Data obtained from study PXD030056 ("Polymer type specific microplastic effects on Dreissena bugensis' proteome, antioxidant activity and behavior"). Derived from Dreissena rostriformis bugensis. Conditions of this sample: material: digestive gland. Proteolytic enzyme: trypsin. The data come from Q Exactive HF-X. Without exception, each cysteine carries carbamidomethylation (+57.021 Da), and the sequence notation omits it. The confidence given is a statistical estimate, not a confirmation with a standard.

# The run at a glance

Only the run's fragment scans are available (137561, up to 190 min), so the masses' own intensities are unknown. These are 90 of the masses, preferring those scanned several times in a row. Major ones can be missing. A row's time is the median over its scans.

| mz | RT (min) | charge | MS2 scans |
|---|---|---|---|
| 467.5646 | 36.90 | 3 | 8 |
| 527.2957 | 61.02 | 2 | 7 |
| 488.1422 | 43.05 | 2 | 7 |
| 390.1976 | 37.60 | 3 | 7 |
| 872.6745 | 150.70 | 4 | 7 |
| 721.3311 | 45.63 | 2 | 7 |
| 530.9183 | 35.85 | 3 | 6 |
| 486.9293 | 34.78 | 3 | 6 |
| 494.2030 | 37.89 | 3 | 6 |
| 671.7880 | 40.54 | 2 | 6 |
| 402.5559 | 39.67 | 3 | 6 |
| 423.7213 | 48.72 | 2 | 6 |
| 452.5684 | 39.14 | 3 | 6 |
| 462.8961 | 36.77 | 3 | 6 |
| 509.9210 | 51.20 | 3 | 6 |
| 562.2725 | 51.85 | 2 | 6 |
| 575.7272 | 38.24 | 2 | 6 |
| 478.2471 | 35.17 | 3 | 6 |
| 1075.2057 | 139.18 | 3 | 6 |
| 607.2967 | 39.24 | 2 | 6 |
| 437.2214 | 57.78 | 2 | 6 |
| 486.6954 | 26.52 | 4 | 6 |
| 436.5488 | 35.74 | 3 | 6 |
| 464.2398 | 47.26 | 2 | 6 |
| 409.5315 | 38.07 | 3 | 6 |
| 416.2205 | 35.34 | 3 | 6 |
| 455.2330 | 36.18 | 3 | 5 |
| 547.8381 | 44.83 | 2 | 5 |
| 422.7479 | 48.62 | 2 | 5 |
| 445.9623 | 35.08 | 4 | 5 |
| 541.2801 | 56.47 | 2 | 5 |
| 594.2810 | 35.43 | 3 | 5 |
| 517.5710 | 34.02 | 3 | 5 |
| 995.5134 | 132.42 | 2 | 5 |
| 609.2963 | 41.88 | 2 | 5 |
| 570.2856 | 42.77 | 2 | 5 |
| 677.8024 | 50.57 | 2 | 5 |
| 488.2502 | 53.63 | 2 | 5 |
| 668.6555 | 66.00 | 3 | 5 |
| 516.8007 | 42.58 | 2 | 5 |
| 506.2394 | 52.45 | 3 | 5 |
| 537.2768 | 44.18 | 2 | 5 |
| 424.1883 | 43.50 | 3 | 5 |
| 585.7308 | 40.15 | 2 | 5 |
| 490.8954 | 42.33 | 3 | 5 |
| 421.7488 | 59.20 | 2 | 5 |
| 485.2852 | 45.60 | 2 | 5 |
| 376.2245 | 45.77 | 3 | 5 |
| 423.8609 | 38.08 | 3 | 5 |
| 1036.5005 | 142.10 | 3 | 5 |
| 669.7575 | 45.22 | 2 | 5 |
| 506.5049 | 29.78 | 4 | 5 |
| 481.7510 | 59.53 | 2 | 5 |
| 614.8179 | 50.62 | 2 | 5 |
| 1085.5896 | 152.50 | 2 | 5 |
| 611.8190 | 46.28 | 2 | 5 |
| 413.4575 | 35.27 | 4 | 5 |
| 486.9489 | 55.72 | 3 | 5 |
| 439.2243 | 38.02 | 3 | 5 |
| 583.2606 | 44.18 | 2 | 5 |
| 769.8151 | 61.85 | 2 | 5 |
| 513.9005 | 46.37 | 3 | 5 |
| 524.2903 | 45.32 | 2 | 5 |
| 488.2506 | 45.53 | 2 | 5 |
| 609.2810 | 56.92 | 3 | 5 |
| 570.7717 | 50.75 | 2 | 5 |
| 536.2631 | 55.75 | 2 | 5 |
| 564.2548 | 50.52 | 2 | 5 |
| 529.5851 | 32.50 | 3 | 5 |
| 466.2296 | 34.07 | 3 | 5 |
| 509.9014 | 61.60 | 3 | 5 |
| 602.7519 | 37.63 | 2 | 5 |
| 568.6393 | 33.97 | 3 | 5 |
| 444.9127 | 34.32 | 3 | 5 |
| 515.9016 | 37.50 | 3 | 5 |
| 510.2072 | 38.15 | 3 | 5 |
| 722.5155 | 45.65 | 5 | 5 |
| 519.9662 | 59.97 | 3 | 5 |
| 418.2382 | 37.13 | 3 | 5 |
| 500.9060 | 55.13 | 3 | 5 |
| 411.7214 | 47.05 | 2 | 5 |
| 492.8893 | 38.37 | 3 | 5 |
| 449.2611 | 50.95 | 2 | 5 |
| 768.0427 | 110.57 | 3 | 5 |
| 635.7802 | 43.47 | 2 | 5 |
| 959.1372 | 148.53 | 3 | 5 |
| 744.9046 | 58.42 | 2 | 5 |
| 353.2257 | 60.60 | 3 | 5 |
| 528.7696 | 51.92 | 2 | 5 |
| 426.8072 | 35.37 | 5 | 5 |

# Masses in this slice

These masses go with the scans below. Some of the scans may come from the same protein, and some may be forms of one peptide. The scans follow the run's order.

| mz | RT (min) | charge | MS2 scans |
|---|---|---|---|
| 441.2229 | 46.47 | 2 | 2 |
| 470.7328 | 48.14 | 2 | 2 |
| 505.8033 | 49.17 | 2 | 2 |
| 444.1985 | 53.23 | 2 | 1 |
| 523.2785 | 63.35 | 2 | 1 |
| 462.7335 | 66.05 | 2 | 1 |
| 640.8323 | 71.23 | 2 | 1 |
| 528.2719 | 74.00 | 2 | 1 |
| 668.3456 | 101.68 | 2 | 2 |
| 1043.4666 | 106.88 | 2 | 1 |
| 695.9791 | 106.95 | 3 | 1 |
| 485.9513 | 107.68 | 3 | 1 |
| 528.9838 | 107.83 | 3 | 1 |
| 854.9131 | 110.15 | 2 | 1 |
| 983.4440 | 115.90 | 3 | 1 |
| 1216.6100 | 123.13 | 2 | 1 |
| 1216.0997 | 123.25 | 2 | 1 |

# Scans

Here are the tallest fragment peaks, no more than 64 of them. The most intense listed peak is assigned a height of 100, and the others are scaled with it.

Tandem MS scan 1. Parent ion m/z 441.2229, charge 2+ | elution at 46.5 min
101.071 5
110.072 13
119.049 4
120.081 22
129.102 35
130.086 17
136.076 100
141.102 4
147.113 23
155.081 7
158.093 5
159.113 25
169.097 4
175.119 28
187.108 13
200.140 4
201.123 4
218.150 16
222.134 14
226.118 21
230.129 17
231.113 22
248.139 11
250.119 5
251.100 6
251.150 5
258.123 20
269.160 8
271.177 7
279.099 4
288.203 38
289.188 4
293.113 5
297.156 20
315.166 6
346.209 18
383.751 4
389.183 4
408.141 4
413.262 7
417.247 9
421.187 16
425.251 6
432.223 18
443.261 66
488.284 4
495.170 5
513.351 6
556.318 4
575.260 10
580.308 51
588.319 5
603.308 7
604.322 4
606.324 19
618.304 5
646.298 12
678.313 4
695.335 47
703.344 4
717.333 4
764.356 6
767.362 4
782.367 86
Sequences that fit: {"VSDYEIR": 0.99}
Protein: DNA sliding clamp PCNA (DPMN_027015, A0A9D4LUG0, Dreissena polymorpha)
Peaks accounted for:
136.076 imm Y
782.367 y6
580.308 y4
695.335 y5
288.203 y2
175.119 y1
159.113 a2
187.108 b2
417.247 y3
271.177 y2-NH3
764.356 y6-H2O
251.100 int(DY-CO)
293.113 int(YE)
495.170 int(SDYE)
158.093 y1-NH3
408.141 int(DYE)
169.097 b2-H2O
279.099 int(DY)
678.313 y5-NH3

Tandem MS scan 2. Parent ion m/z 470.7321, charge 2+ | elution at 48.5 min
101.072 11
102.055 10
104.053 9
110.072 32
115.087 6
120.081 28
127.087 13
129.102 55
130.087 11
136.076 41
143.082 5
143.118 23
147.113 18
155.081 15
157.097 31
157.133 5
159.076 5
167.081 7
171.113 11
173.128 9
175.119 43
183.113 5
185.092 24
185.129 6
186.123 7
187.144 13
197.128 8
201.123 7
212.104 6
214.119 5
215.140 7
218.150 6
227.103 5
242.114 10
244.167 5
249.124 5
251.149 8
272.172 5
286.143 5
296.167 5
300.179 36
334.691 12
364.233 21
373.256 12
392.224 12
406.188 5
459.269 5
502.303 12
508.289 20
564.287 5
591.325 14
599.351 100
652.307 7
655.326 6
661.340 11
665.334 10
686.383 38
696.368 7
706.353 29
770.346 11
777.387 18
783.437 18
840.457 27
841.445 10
Sequences that fit: {"VADM(ox)GYLR": 0.95}
Protein: DNA sliding clamp PCNA (DPMN_027015, A0A9D4LUG0, Dreissena polymorpha)
Peaks accounted for:
175.119 y1
136.076 imm Y
706.353 y6-CH4SO
143.118 a2
508.289 y4
777.387 y7-CH4SO
591.325 y5-CH4SO
171.113 b2
770.346 y6
104.053 imm M
655.326 y5
286.143 b3

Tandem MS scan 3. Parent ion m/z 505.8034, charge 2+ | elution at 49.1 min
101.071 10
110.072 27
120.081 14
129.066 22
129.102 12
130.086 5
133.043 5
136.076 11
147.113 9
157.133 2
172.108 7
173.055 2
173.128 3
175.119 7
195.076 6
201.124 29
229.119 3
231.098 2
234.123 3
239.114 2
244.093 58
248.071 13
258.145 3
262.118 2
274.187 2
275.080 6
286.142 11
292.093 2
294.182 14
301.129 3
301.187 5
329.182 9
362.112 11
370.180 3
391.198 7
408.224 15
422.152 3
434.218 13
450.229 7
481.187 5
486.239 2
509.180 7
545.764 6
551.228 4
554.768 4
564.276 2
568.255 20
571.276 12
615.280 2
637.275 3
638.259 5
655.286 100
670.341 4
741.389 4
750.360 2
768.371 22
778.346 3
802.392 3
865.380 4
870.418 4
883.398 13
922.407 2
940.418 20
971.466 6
Sequences that fit: no peptide assigned

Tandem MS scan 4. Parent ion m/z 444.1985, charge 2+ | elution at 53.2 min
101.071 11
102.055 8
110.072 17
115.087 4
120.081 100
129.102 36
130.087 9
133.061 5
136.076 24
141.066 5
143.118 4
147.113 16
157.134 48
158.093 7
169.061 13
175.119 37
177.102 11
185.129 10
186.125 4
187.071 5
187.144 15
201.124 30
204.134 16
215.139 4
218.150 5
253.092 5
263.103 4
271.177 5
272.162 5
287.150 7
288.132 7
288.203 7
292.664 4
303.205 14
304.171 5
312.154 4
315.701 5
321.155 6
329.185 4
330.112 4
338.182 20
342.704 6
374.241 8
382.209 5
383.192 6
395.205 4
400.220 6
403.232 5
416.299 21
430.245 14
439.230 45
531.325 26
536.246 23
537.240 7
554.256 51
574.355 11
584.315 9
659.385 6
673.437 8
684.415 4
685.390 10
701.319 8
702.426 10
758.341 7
Sequences that fit: {"EGFDTYR": 0.99}
Protein: DNA sliding clamp PCNA (DPMN_027015, A0A9D4LUG0, Dreissena polymorpha)
Peaks accounted for:
120.081 imm F
554.256 y4
439.230 y3
175.119 y1
136.076 imm Y
536.246 y4-H2O
338.182 y2
169.061 b2-H2O
701.319 y5
102.055 a1
758.341 y6
158.093 y1-NH3
321.155 y2-NH3
187.071 b2
263.103 int(FD)

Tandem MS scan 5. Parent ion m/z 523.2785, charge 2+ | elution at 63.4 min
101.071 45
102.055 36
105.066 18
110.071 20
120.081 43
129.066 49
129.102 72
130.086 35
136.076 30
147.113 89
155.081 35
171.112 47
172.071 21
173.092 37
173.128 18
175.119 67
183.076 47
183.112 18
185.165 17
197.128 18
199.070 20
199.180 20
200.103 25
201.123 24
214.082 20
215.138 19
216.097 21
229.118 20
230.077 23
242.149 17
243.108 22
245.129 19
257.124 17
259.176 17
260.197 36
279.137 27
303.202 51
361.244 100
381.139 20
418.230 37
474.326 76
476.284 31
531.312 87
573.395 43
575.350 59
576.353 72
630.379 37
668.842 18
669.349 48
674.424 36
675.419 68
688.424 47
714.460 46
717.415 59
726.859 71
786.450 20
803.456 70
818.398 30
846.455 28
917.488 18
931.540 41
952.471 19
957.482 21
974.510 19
Sequences that fit: {"AGNDDVITLK": 0.99}
Protein: DNA sliding clamp PCNA (DPMN_027015, A0A9D4LUG0, Dreissena polymorpha)
Peaks accounted for:
361.244 y3
147.113 y1
474.326 y4
129.102 y1-H2O
803.456 y7
129.066 b2
688.424 y6
101.071 a2
573.395 y5
260.197 y2
130.086 y1-NH3
243.108 b3
957.482 y9-NH3
974.510 y9
917.488 y8

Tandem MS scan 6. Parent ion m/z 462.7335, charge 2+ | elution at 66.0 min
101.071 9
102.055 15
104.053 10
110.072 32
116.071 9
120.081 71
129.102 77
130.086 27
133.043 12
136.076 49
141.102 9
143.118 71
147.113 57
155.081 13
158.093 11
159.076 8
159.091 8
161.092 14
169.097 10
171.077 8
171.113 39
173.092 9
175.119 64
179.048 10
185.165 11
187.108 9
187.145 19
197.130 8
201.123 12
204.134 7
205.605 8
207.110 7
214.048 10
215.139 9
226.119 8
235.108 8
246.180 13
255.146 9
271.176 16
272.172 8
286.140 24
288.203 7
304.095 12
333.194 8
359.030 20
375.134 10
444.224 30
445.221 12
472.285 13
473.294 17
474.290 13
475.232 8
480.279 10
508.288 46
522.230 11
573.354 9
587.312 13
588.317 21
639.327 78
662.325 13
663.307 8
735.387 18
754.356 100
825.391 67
Relative to scan 2, the neutral mass is about 16.00 Da lighter. The peaks in common include scan 2's b2, b3, y1 and y4. Moved by the same mass: scan 2's y5 to 639.327, y6 to 754.356.
Sequences that fit: {"VADMGYLR": 0.99}
Protein: DNA sliding clamp PCNA (DPMN_027015, A0A9D4LUG0, Dreissena polymorpha)
Peaks accounted for:
754.356 y6
639.327 y5
143.118 a2
825.391 y7
175.119 y1
136.076 imm Y
508.288 y4
171.113 b2
286.140 b3
271.176 y2-NH3
304.095 int(DMG)
158.093 y1-NH3
104.053 imm M
375.134 int(ADMG)
288.203 y2

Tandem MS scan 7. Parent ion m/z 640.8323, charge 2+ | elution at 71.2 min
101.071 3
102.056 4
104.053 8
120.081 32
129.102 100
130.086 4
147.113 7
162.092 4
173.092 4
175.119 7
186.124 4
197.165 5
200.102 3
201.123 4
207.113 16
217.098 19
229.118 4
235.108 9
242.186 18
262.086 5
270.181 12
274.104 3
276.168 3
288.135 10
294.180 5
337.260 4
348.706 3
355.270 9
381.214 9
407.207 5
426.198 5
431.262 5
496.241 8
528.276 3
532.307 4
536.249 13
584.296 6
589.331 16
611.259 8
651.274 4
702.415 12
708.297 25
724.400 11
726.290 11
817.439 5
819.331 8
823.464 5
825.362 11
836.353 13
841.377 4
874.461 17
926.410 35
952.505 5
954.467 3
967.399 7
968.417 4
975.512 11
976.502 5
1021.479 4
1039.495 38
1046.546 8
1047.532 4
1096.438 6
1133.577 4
Sequences that fit: {"FSATGDLGTGNIK": 0.90}
Protein: DNA sliding clamp PCNA (DPMN_027015, A0A9D4LUG0, Dreissena polymorpha)
Peaks accounted for:
129.102 y1-H2O
120.081 imm F
217.098 b2-H2O
242.186 y2-H2O
874.461 y9
207.113 a2
589.331 y6
702.415 y7
975.512 y10
288.135 b3-H2O
235.108 b2
1046.546 y11
147.113 y1
817.439 y8
431.262 y4
532.307 y5
1133.577 y12
130.086 y1-NH3
274.104 int(TGD)

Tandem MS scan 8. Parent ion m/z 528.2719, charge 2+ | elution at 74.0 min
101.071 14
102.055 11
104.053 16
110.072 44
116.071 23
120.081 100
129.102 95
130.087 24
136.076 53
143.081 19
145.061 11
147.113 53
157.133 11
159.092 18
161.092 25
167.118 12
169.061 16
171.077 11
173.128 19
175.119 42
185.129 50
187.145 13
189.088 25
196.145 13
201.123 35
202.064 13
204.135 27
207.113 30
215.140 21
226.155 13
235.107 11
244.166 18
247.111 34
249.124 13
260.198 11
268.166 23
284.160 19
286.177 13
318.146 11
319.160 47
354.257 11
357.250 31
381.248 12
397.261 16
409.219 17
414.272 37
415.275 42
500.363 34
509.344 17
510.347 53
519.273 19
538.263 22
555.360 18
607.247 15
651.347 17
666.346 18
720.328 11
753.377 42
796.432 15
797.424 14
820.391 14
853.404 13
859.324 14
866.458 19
Sequences that fit: not identified

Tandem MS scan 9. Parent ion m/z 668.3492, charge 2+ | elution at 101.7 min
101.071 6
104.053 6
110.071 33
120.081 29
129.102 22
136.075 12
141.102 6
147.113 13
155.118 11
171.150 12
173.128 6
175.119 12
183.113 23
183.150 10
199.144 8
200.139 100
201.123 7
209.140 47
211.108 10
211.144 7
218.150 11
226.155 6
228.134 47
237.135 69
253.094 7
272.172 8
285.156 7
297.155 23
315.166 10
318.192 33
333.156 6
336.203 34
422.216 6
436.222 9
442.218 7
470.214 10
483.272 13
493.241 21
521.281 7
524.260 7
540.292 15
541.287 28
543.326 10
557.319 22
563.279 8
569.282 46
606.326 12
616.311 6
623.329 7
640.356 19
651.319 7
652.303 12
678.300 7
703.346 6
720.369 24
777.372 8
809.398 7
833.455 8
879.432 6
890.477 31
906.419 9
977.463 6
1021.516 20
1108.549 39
Sequences that fit: {"NLSMGINLGSMAK": 0.90}
Protein: DNA sliding clamp PCNA (DPMN_027015, A0A9D4LUG0, Dreissena polymorpha)
Peaks accounted for:
200.139 a2
228.134 b2
1108.549 y11
890.477 y9
720.369 y7
297.155 b3-H2O
129.102 y1-H2O
493.241 y5
1021.516 y10
147.113 y1
606.326 y6
218.150 y2
211.108 b2-NH3
315.166 b3
436.222 y4
833.455 y8
201.123 y2-NH3
285.156 int(GIN)
104.053 imm M
703.346 y7-NH3
616.311 b6

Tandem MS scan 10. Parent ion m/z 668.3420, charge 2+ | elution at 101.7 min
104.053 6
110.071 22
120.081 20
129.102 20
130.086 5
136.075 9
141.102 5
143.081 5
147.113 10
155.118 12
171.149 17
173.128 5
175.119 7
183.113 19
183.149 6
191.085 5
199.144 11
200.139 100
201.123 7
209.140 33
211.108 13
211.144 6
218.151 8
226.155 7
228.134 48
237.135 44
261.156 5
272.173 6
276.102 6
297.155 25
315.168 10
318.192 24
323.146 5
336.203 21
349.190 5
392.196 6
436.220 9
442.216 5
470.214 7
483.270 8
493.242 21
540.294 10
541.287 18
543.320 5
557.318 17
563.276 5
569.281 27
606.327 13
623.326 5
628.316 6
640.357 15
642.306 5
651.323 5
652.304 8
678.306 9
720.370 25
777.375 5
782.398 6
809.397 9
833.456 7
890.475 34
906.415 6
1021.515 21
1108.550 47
Same precursor as scan 9 and at about the same time. The peaks in common include scan 9's y4, y5, y6, y7, y8, y9, y10 and y11.
Sequences that fit: {"NLSMGINLGSMAK": 0.99}
Protein: DNA sliding clamp PCNA (DPMN_027015, A0A9D4LUG0, Dreissena polymorpha)
Peaks accounted for:
200.139 a2
228.134 b2
1108.550 y11
890.475 y9
297.155 b3-H2O
720.370 y7
1021.515 y10
493.242 y5
129.102 y1-H2O
606.327 y6
211.108 b2-NH3
147.113 y1
315.168 b3
436.220 y4
218.151 y2
833.456 y8
201.123 y2-NH3
104.053 imm M
276.102 int(SMG)
130.086 y1-NH3
349.190 y3

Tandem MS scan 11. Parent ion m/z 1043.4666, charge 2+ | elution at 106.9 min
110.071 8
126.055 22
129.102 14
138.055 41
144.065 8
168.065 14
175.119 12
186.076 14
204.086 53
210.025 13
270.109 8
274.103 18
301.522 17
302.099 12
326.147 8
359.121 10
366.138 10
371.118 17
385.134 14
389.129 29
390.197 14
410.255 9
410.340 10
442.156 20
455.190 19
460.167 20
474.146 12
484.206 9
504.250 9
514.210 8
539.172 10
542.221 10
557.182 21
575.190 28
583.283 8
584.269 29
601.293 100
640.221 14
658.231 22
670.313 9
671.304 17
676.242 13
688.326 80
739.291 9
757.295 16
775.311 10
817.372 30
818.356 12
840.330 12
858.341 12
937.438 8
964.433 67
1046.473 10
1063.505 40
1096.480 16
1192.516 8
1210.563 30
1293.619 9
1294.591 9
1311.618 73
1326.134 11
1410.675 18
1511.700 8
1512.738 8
Sequences that fit: {"TGDDADTVTFVFESPNNEK": 0.99}
Protein: DNA sliding clamp PCNA (DPMN_027015, A0A9D4LUG0, Dreissena polymorpha)
Peaks accounted for:
601.293 y5
688.326 y6
1311.618 y11
964.433 y8
1063.505 y9
1210.563 y10
817.372 y7
389.129 b4
584.269 y5-NH3
575.190 b6
658.231 b7-H2O
557.182 b6-H2O
442.156 b5-H2O
460.167 b5
455.190 int(PNNE)
1410.675 y12
274.103 b3
671.304 y6-NH3
371.118 b4-H2O
757.295 b8-H2O
129.102 y1-H2O
390.197 y3
676.242 b7
858.341 b9-H2O
302.099 int(DDA)
775.311 b8
359.121 int(GDDA)
1046.473 y9-NH3
1293.619 y11-H2O
670.313 y6-H2O
1294.591 y11-NH3
326.147 int(PNN)
583.283 y5-H2O

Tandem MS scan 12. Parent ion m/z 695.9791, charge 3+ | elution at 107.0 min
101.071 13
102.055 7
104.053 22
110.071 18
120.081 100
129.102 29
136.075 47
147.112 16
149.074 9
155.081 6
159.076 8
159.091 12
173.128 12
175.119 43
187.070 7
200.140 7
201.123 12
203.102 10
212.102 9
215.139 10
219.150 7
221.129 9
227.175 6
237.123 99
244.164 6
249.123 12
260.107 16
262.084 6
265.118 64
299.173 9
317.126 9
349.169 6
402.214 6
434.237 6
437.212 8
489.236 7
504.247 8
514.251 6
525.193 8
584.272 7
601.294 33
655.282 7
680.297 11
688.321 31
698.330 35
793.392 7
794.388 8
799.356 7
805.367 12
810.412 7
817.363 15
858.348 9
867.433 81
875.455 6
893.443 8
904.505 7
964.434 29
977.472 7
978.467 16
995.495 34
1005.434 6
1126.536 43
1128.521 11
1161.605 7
Same neutral mass as scan 11, at another charge and at about the same time. Recurring here: that scan's y5, y6, y7 and y8.
Sequences that fit: {"TGDDADTVTFVFESPNNEK": 0.90}
Protein: DNA sliding clamp PCNA (DPMN_027015, A0A9D4LUG0, Dreissena polymorpha)
Peaks accounted for:
120.081 imm F
601.294 y5
688.321 y6
129.102 y1-H2O
964.434 y8
147.112 y1
817.363 y7
805.367 y14-NH3^2
858.348 b9-H2O
159.076 b2
504.247 y4
102.055 imm E
799.356 y7-H2O
584.272 y5-NH3
Probable second peptide in the scan: TYMQGLPYFDR (2+, m/z 695.82): y1 175.119, b2 265.118, y3 437.212, y6 810.412, y7 867.433, y8 995.495, y9 1126.536

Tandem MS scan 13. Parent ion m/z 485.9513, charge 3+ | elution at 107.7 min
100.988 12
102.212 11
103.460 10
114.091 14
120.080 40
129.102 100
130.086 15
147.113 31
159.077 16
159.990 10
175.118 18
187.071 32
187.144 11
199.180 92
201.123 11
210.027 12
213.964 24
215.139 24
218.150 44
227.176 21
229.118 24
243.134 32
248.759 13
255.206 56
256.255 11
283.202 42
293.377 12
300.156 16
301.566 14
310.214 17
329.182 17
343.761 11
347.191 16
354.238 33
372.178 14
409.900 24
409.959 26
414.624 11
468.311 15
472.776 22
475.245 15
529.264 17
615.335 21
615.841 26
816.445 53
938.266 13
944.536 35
Sequences that fit: {"IIDAVKDLLQEAK": 0.98}
Protein: DNA sliding clamp PCNA (DPMN_027015, A0A9D4LUG0, Dreissena polymorpha)
Peaks accounted for:
129.102 y1-H2O
199.180 a2
816.445 y7
218.150 y2
944.536 y8
147.113 y1
615.841 y11^2 M+1
472.776 y8^2
227.176 b2
615.335 y11^2
329.182 y3-H2O
300.156 int(IDA)
347.191 y3
475.245 y4
130.086 y1-NH3
201.123 y2-NH3

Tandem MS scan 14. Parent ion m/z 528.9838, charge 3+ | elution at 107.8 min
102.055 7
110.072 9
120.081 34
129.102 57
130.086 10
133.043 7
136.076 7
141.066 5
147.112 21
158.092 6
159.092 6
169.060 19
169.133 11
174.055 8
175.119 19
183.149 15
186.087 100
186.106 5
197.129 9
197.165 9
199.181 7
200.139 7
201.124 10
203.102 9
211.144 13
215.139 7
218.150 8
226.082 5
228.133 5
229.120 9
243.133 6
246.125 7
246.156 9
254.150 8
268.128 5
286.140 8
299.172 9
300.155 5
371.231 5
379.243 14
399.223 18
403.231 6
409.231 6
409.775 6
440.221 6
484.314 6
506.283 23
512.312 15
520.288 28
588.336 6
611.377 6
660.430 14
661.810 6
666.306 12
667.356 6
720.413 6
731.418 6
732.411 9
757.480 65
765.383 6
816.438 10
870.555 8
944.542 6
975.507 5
Sequences that fit: {"KIIDAVKDLLQEAK at M+1": 0.85, "something unlisted": 0.15}
Protein: DNA sliding clamp PCNA (DPMN_027015, A0A9D4LUG0, Dreissena polymorpha)
Peaks accounted for:
129.102 y1-H2O
147.112 y1
169.133 b3-H2O^2
201.124 y2-NH3
816.438 y7
130.086 y1-NH3
218.150 y2
200.139 y2-H2O
102.055 imm E
588.336 y5
944.542 y8

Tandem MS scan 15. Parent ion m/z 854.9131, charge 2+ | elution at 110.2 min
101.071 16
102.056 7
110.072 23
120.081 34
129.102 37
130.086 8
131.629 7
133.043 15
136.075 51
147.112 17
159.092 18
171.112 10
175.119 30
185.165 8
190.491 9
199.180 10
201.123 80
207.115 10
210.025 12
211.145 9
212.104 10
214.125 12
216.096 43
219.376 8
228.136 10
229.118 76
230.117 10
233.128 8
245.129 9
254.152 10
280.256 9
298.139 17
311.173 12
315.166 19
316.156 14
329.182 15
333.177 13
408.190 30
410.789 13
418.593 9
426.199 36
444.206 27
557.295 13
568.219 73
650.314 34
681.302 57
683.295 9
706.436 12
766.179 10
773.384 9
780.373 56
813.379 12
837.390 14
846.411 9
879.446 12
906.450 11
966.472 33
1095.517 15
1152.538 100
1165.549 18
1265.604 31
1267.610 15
Sequences that fit: {"DLSQIGESVVICCTK": 0.99}
Protein: DNA sliding clamp PCNA (DPMN_027015, A0A9D4LUG0, Dreissena polymorpha)
Peaks accounted for:
1152.538 y10
201.123 a2
229.118 b2
568.219 y4
681.302 y5
780.373 y6
216.096 int(SQ)
129.102 y1-H2O
426.199 b4-H2O
966.472 y8
1265.604 y11
408.190 y3
444.206 b4
147.112 y1
298.139 b3-H2O
101.071 imm Q
329.182 int(LSQ)
133.043 imm C(cam)
1095.517 y9
316.156 b3
557.295 b5
311.173 int(LSQ-H2O)
879.446 y7
171.112 int(IG)
846.411 precursor-NH3^2
130.086 y1-NH3
102.056 imm E

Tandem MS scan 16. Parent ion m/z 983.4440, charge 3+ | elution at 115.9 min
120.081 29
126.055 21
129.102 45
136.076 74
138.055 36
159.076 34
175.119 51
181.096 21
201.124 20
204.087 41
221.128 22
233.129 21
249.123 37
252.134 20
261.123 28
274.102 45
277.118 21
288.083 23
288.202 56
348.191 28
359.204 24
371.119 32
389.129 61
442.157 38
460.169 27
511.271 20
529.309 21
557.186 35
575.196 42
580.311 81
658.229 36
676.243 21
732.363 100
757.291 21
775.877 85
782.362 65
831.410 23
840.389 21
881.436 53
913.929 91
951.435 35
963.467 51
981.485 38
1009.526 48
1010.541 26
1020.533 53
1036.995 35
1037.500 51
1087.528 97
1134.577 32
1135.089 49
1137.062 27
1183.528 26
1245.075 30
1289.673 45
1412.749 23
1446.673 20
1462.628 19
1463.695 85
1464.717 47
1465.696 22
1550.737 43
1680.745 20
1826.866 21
Relative to scan 11, the neutral mass is about 862.39 Da heavier. The peaks in common include scan 11's b3, b4, b5, b6 and b7. Shifted by that mass: scan 11's y5 to 1463.695 (y12 here), y6 to 1550.737 (y13 here).
Sequences that fit: {"TGDDADTVTFVFESPNNEKVSDYEIR": 0.90}
Protein: DNA sliding clamp PCNA (DPMN_027015, A0A9D4LUG0, Dreissena polymorpha)
Peaks accounted for:
732.363 y12^2
1087.528 y18^2
913.929 y15^2
1463.695 y12
775.877 y13^2
580.311 y4
136.076 imm Y
782.362 y6
389.129 b4
288.202 y2
881.436 y7
963.467 y16^2
175.119 y1
1037.500 y17^2 M+1
1009.526 y8
274.102 b3
1550.737 y13
575.196 b6
442.157 b5-H2O
249.123 int(TF)
658.229 b7-H2O
557.186 b6-H2O
1036.995 y17^2
159.076 b2
371.119 b4-H2O
1245.075 y21^2
120.081 imm F
348.191 int(VTF)
460.169 b5
1137.062 y19^2
288.083 int(GDD)
221.128 int(TF-CO)
676.243 b7
277.118 int(FE)
840.389 y14^2
1826.866 y15
757.291 b8-H2O
201.124 int(TV)
1446.673 y12-NH3

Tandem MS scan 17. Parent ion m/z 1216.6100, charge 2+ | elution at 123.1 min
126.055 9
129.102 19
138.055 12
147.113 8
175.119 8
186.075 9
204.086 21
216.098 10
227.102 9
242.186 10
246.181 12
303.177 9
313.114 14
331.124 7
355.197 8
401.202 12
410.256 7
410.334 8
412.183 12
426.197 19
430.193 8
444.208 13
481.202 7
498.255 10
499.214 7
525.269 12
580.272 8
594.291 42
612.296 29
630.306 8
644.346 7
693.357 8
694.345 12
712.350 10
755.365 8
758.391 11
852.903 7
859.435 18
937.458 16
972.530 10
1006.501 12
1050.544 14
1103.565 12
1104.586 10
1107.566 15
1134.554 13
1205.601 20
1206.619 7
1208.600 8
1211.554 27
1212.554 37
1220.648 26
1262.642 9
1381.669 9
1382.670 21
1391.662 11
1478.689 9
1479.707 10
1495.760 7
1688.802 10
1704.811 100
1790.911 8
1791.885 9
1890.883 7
Sequences that fit: {"LLDLDTEHLGIPETEYSCVVK at M+1": 0.90}
Protein: DNA sliding clamp PCNA (DPMN_027015, A0A9D4LUG0, Dreissena polymorpha)
Peaks accounted for:
1212.554 y10 M+1
1211.554 y10
1220.648 b11
1382.670 y12 M+1
129.102 y1-H2O
937.458 b8
1107.566 b10
1050.544 b9
246.181 y2
1381.669 y12
147.113 y1
755.365 y6

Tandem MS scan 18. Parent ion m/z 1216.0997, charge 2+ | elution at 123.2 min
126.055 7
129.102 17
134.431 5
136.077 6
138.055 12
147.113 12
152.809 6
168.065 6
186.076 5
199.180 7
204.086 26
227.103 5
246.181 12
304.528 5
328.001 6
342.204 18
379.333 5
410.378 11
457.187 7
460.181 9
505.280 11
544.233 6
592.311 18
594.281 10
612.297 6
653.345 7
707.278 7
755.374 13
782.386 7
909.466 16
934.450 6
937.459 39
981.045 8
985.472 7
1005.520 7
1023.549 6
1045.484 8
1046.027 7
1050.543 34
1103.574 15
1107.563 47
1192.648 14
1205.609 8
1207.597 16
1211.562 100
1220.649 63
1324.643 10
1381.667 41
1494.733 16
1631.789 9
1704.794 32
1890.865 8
Sequences that fit: {"LLDLDTEHLGIPETEYSCVVK": 0.99}
Protein: DNA sliding clamp PCNA (DPMN_027015, A0A9D4LUG0, Dreissena polymorpha)
Peaks accounted for:
1211.562 y10
1220.649 b11
1107.563 b10
1381.667 y12
937.459 b8
1050.543 b9
342.204 b3
592.311 y5
129.102 y1-H2O
1207.597 precursor-NH3^2
1494.733 y13
909.466 a8
1192.648 a11
755.374 y6
246.181 y2
147.113 y1
505.280 y4
1324.643 y11
1631.789 y14
199.180 a2
653.345 b6-H2O
985.472 y8
782.386 b7-H2O
136.077 imm Y
227.103 int(PE)

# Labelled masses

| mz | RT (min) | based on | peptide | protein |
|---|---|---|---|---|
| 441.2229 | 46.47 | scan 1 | VSDYEIR | DNA sliding clamp PCNA (A0A9D4LUG0) |
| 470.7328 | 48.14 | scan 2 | VADM(ox)GYLR | DNA sliding clamp PCNA (A0A9D4LUG0) |
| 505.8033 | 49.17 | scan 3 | unknown | - |
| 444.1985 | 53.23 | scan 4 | EGFDTYR | DNA sliding clamp PCNA (A0A9D4LUG0) |
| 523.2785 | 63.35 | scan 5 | AGNDDVITLK | DNA sliding clamp PCNA (A0A9D4LUG0) |
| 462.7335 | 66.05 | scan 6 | VADMGYLR | DNA sliding clamp PCNA (A0A9D4LUG0) |
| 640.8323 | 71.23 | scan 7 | FSATGDLGTGNIK | DNA sliding clamp PCNA (A0A9D4LUG0) |
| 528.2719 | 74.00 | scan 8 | unknown | - |
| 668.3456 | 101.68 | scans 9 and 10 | NLSMGINLGSMAK | DNA sliding clamp PCNA (A0A9D4LUG0) |
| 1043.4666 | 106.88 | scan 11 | TGDDADTVTFVFESPNNEK | DNA sliding clamp PCNA (A0A9D4LUG0) |
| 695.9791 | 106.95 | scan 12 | TGDDADTVTFVFESPNNEK | DNA sliding clamp PCNA (A0A9D4LUG0) |
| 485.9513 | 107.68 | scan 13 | IIDAVKDLLQEAK | DNA sliding clamp PCNA (A0A9D4LUG0) |
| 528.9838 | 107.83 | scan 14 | KIIDAVKDLLQEAK at M+1 | DNA sliding clamp PCNA (A0A9D4LUG0) |
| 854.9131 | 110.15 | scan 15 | DLSQIGESVVICCTK | DNA sliding clamp PCNA (A0A9D4LUG0) |
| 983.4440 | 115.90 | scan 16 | TGDDADTVTFVFESPNNEKVSDYEIR | DNA sliding clamp PCNA (A0A9D4LUG0) |
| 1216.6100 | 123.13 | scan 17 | LLDLDTEHLGIPETEYSCVVK at M+1 | DNA sliding clamp PCNA (A0A9D4LUG0) |
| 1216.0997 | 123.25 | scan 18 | LLDLDTEHLGIPETEYSCVVK | DNA sliding clamp PCNA (A0A9D4LUG0) |

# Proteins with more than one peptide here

- Scans 1, 2, 4, 5, 6, 7, 9, 10, 11, 12, 13, 14, 15, 16, 17 and 18: 12 peptides of DNA sliding clamp PCNA (DPMN_027015, A0A9D4LUG0, Dreissena polymorpha). These scans cover residues 14-27, 55-61, 65-77, 82-138, 150-164, 169-181 and 241-248 of its 260 residues.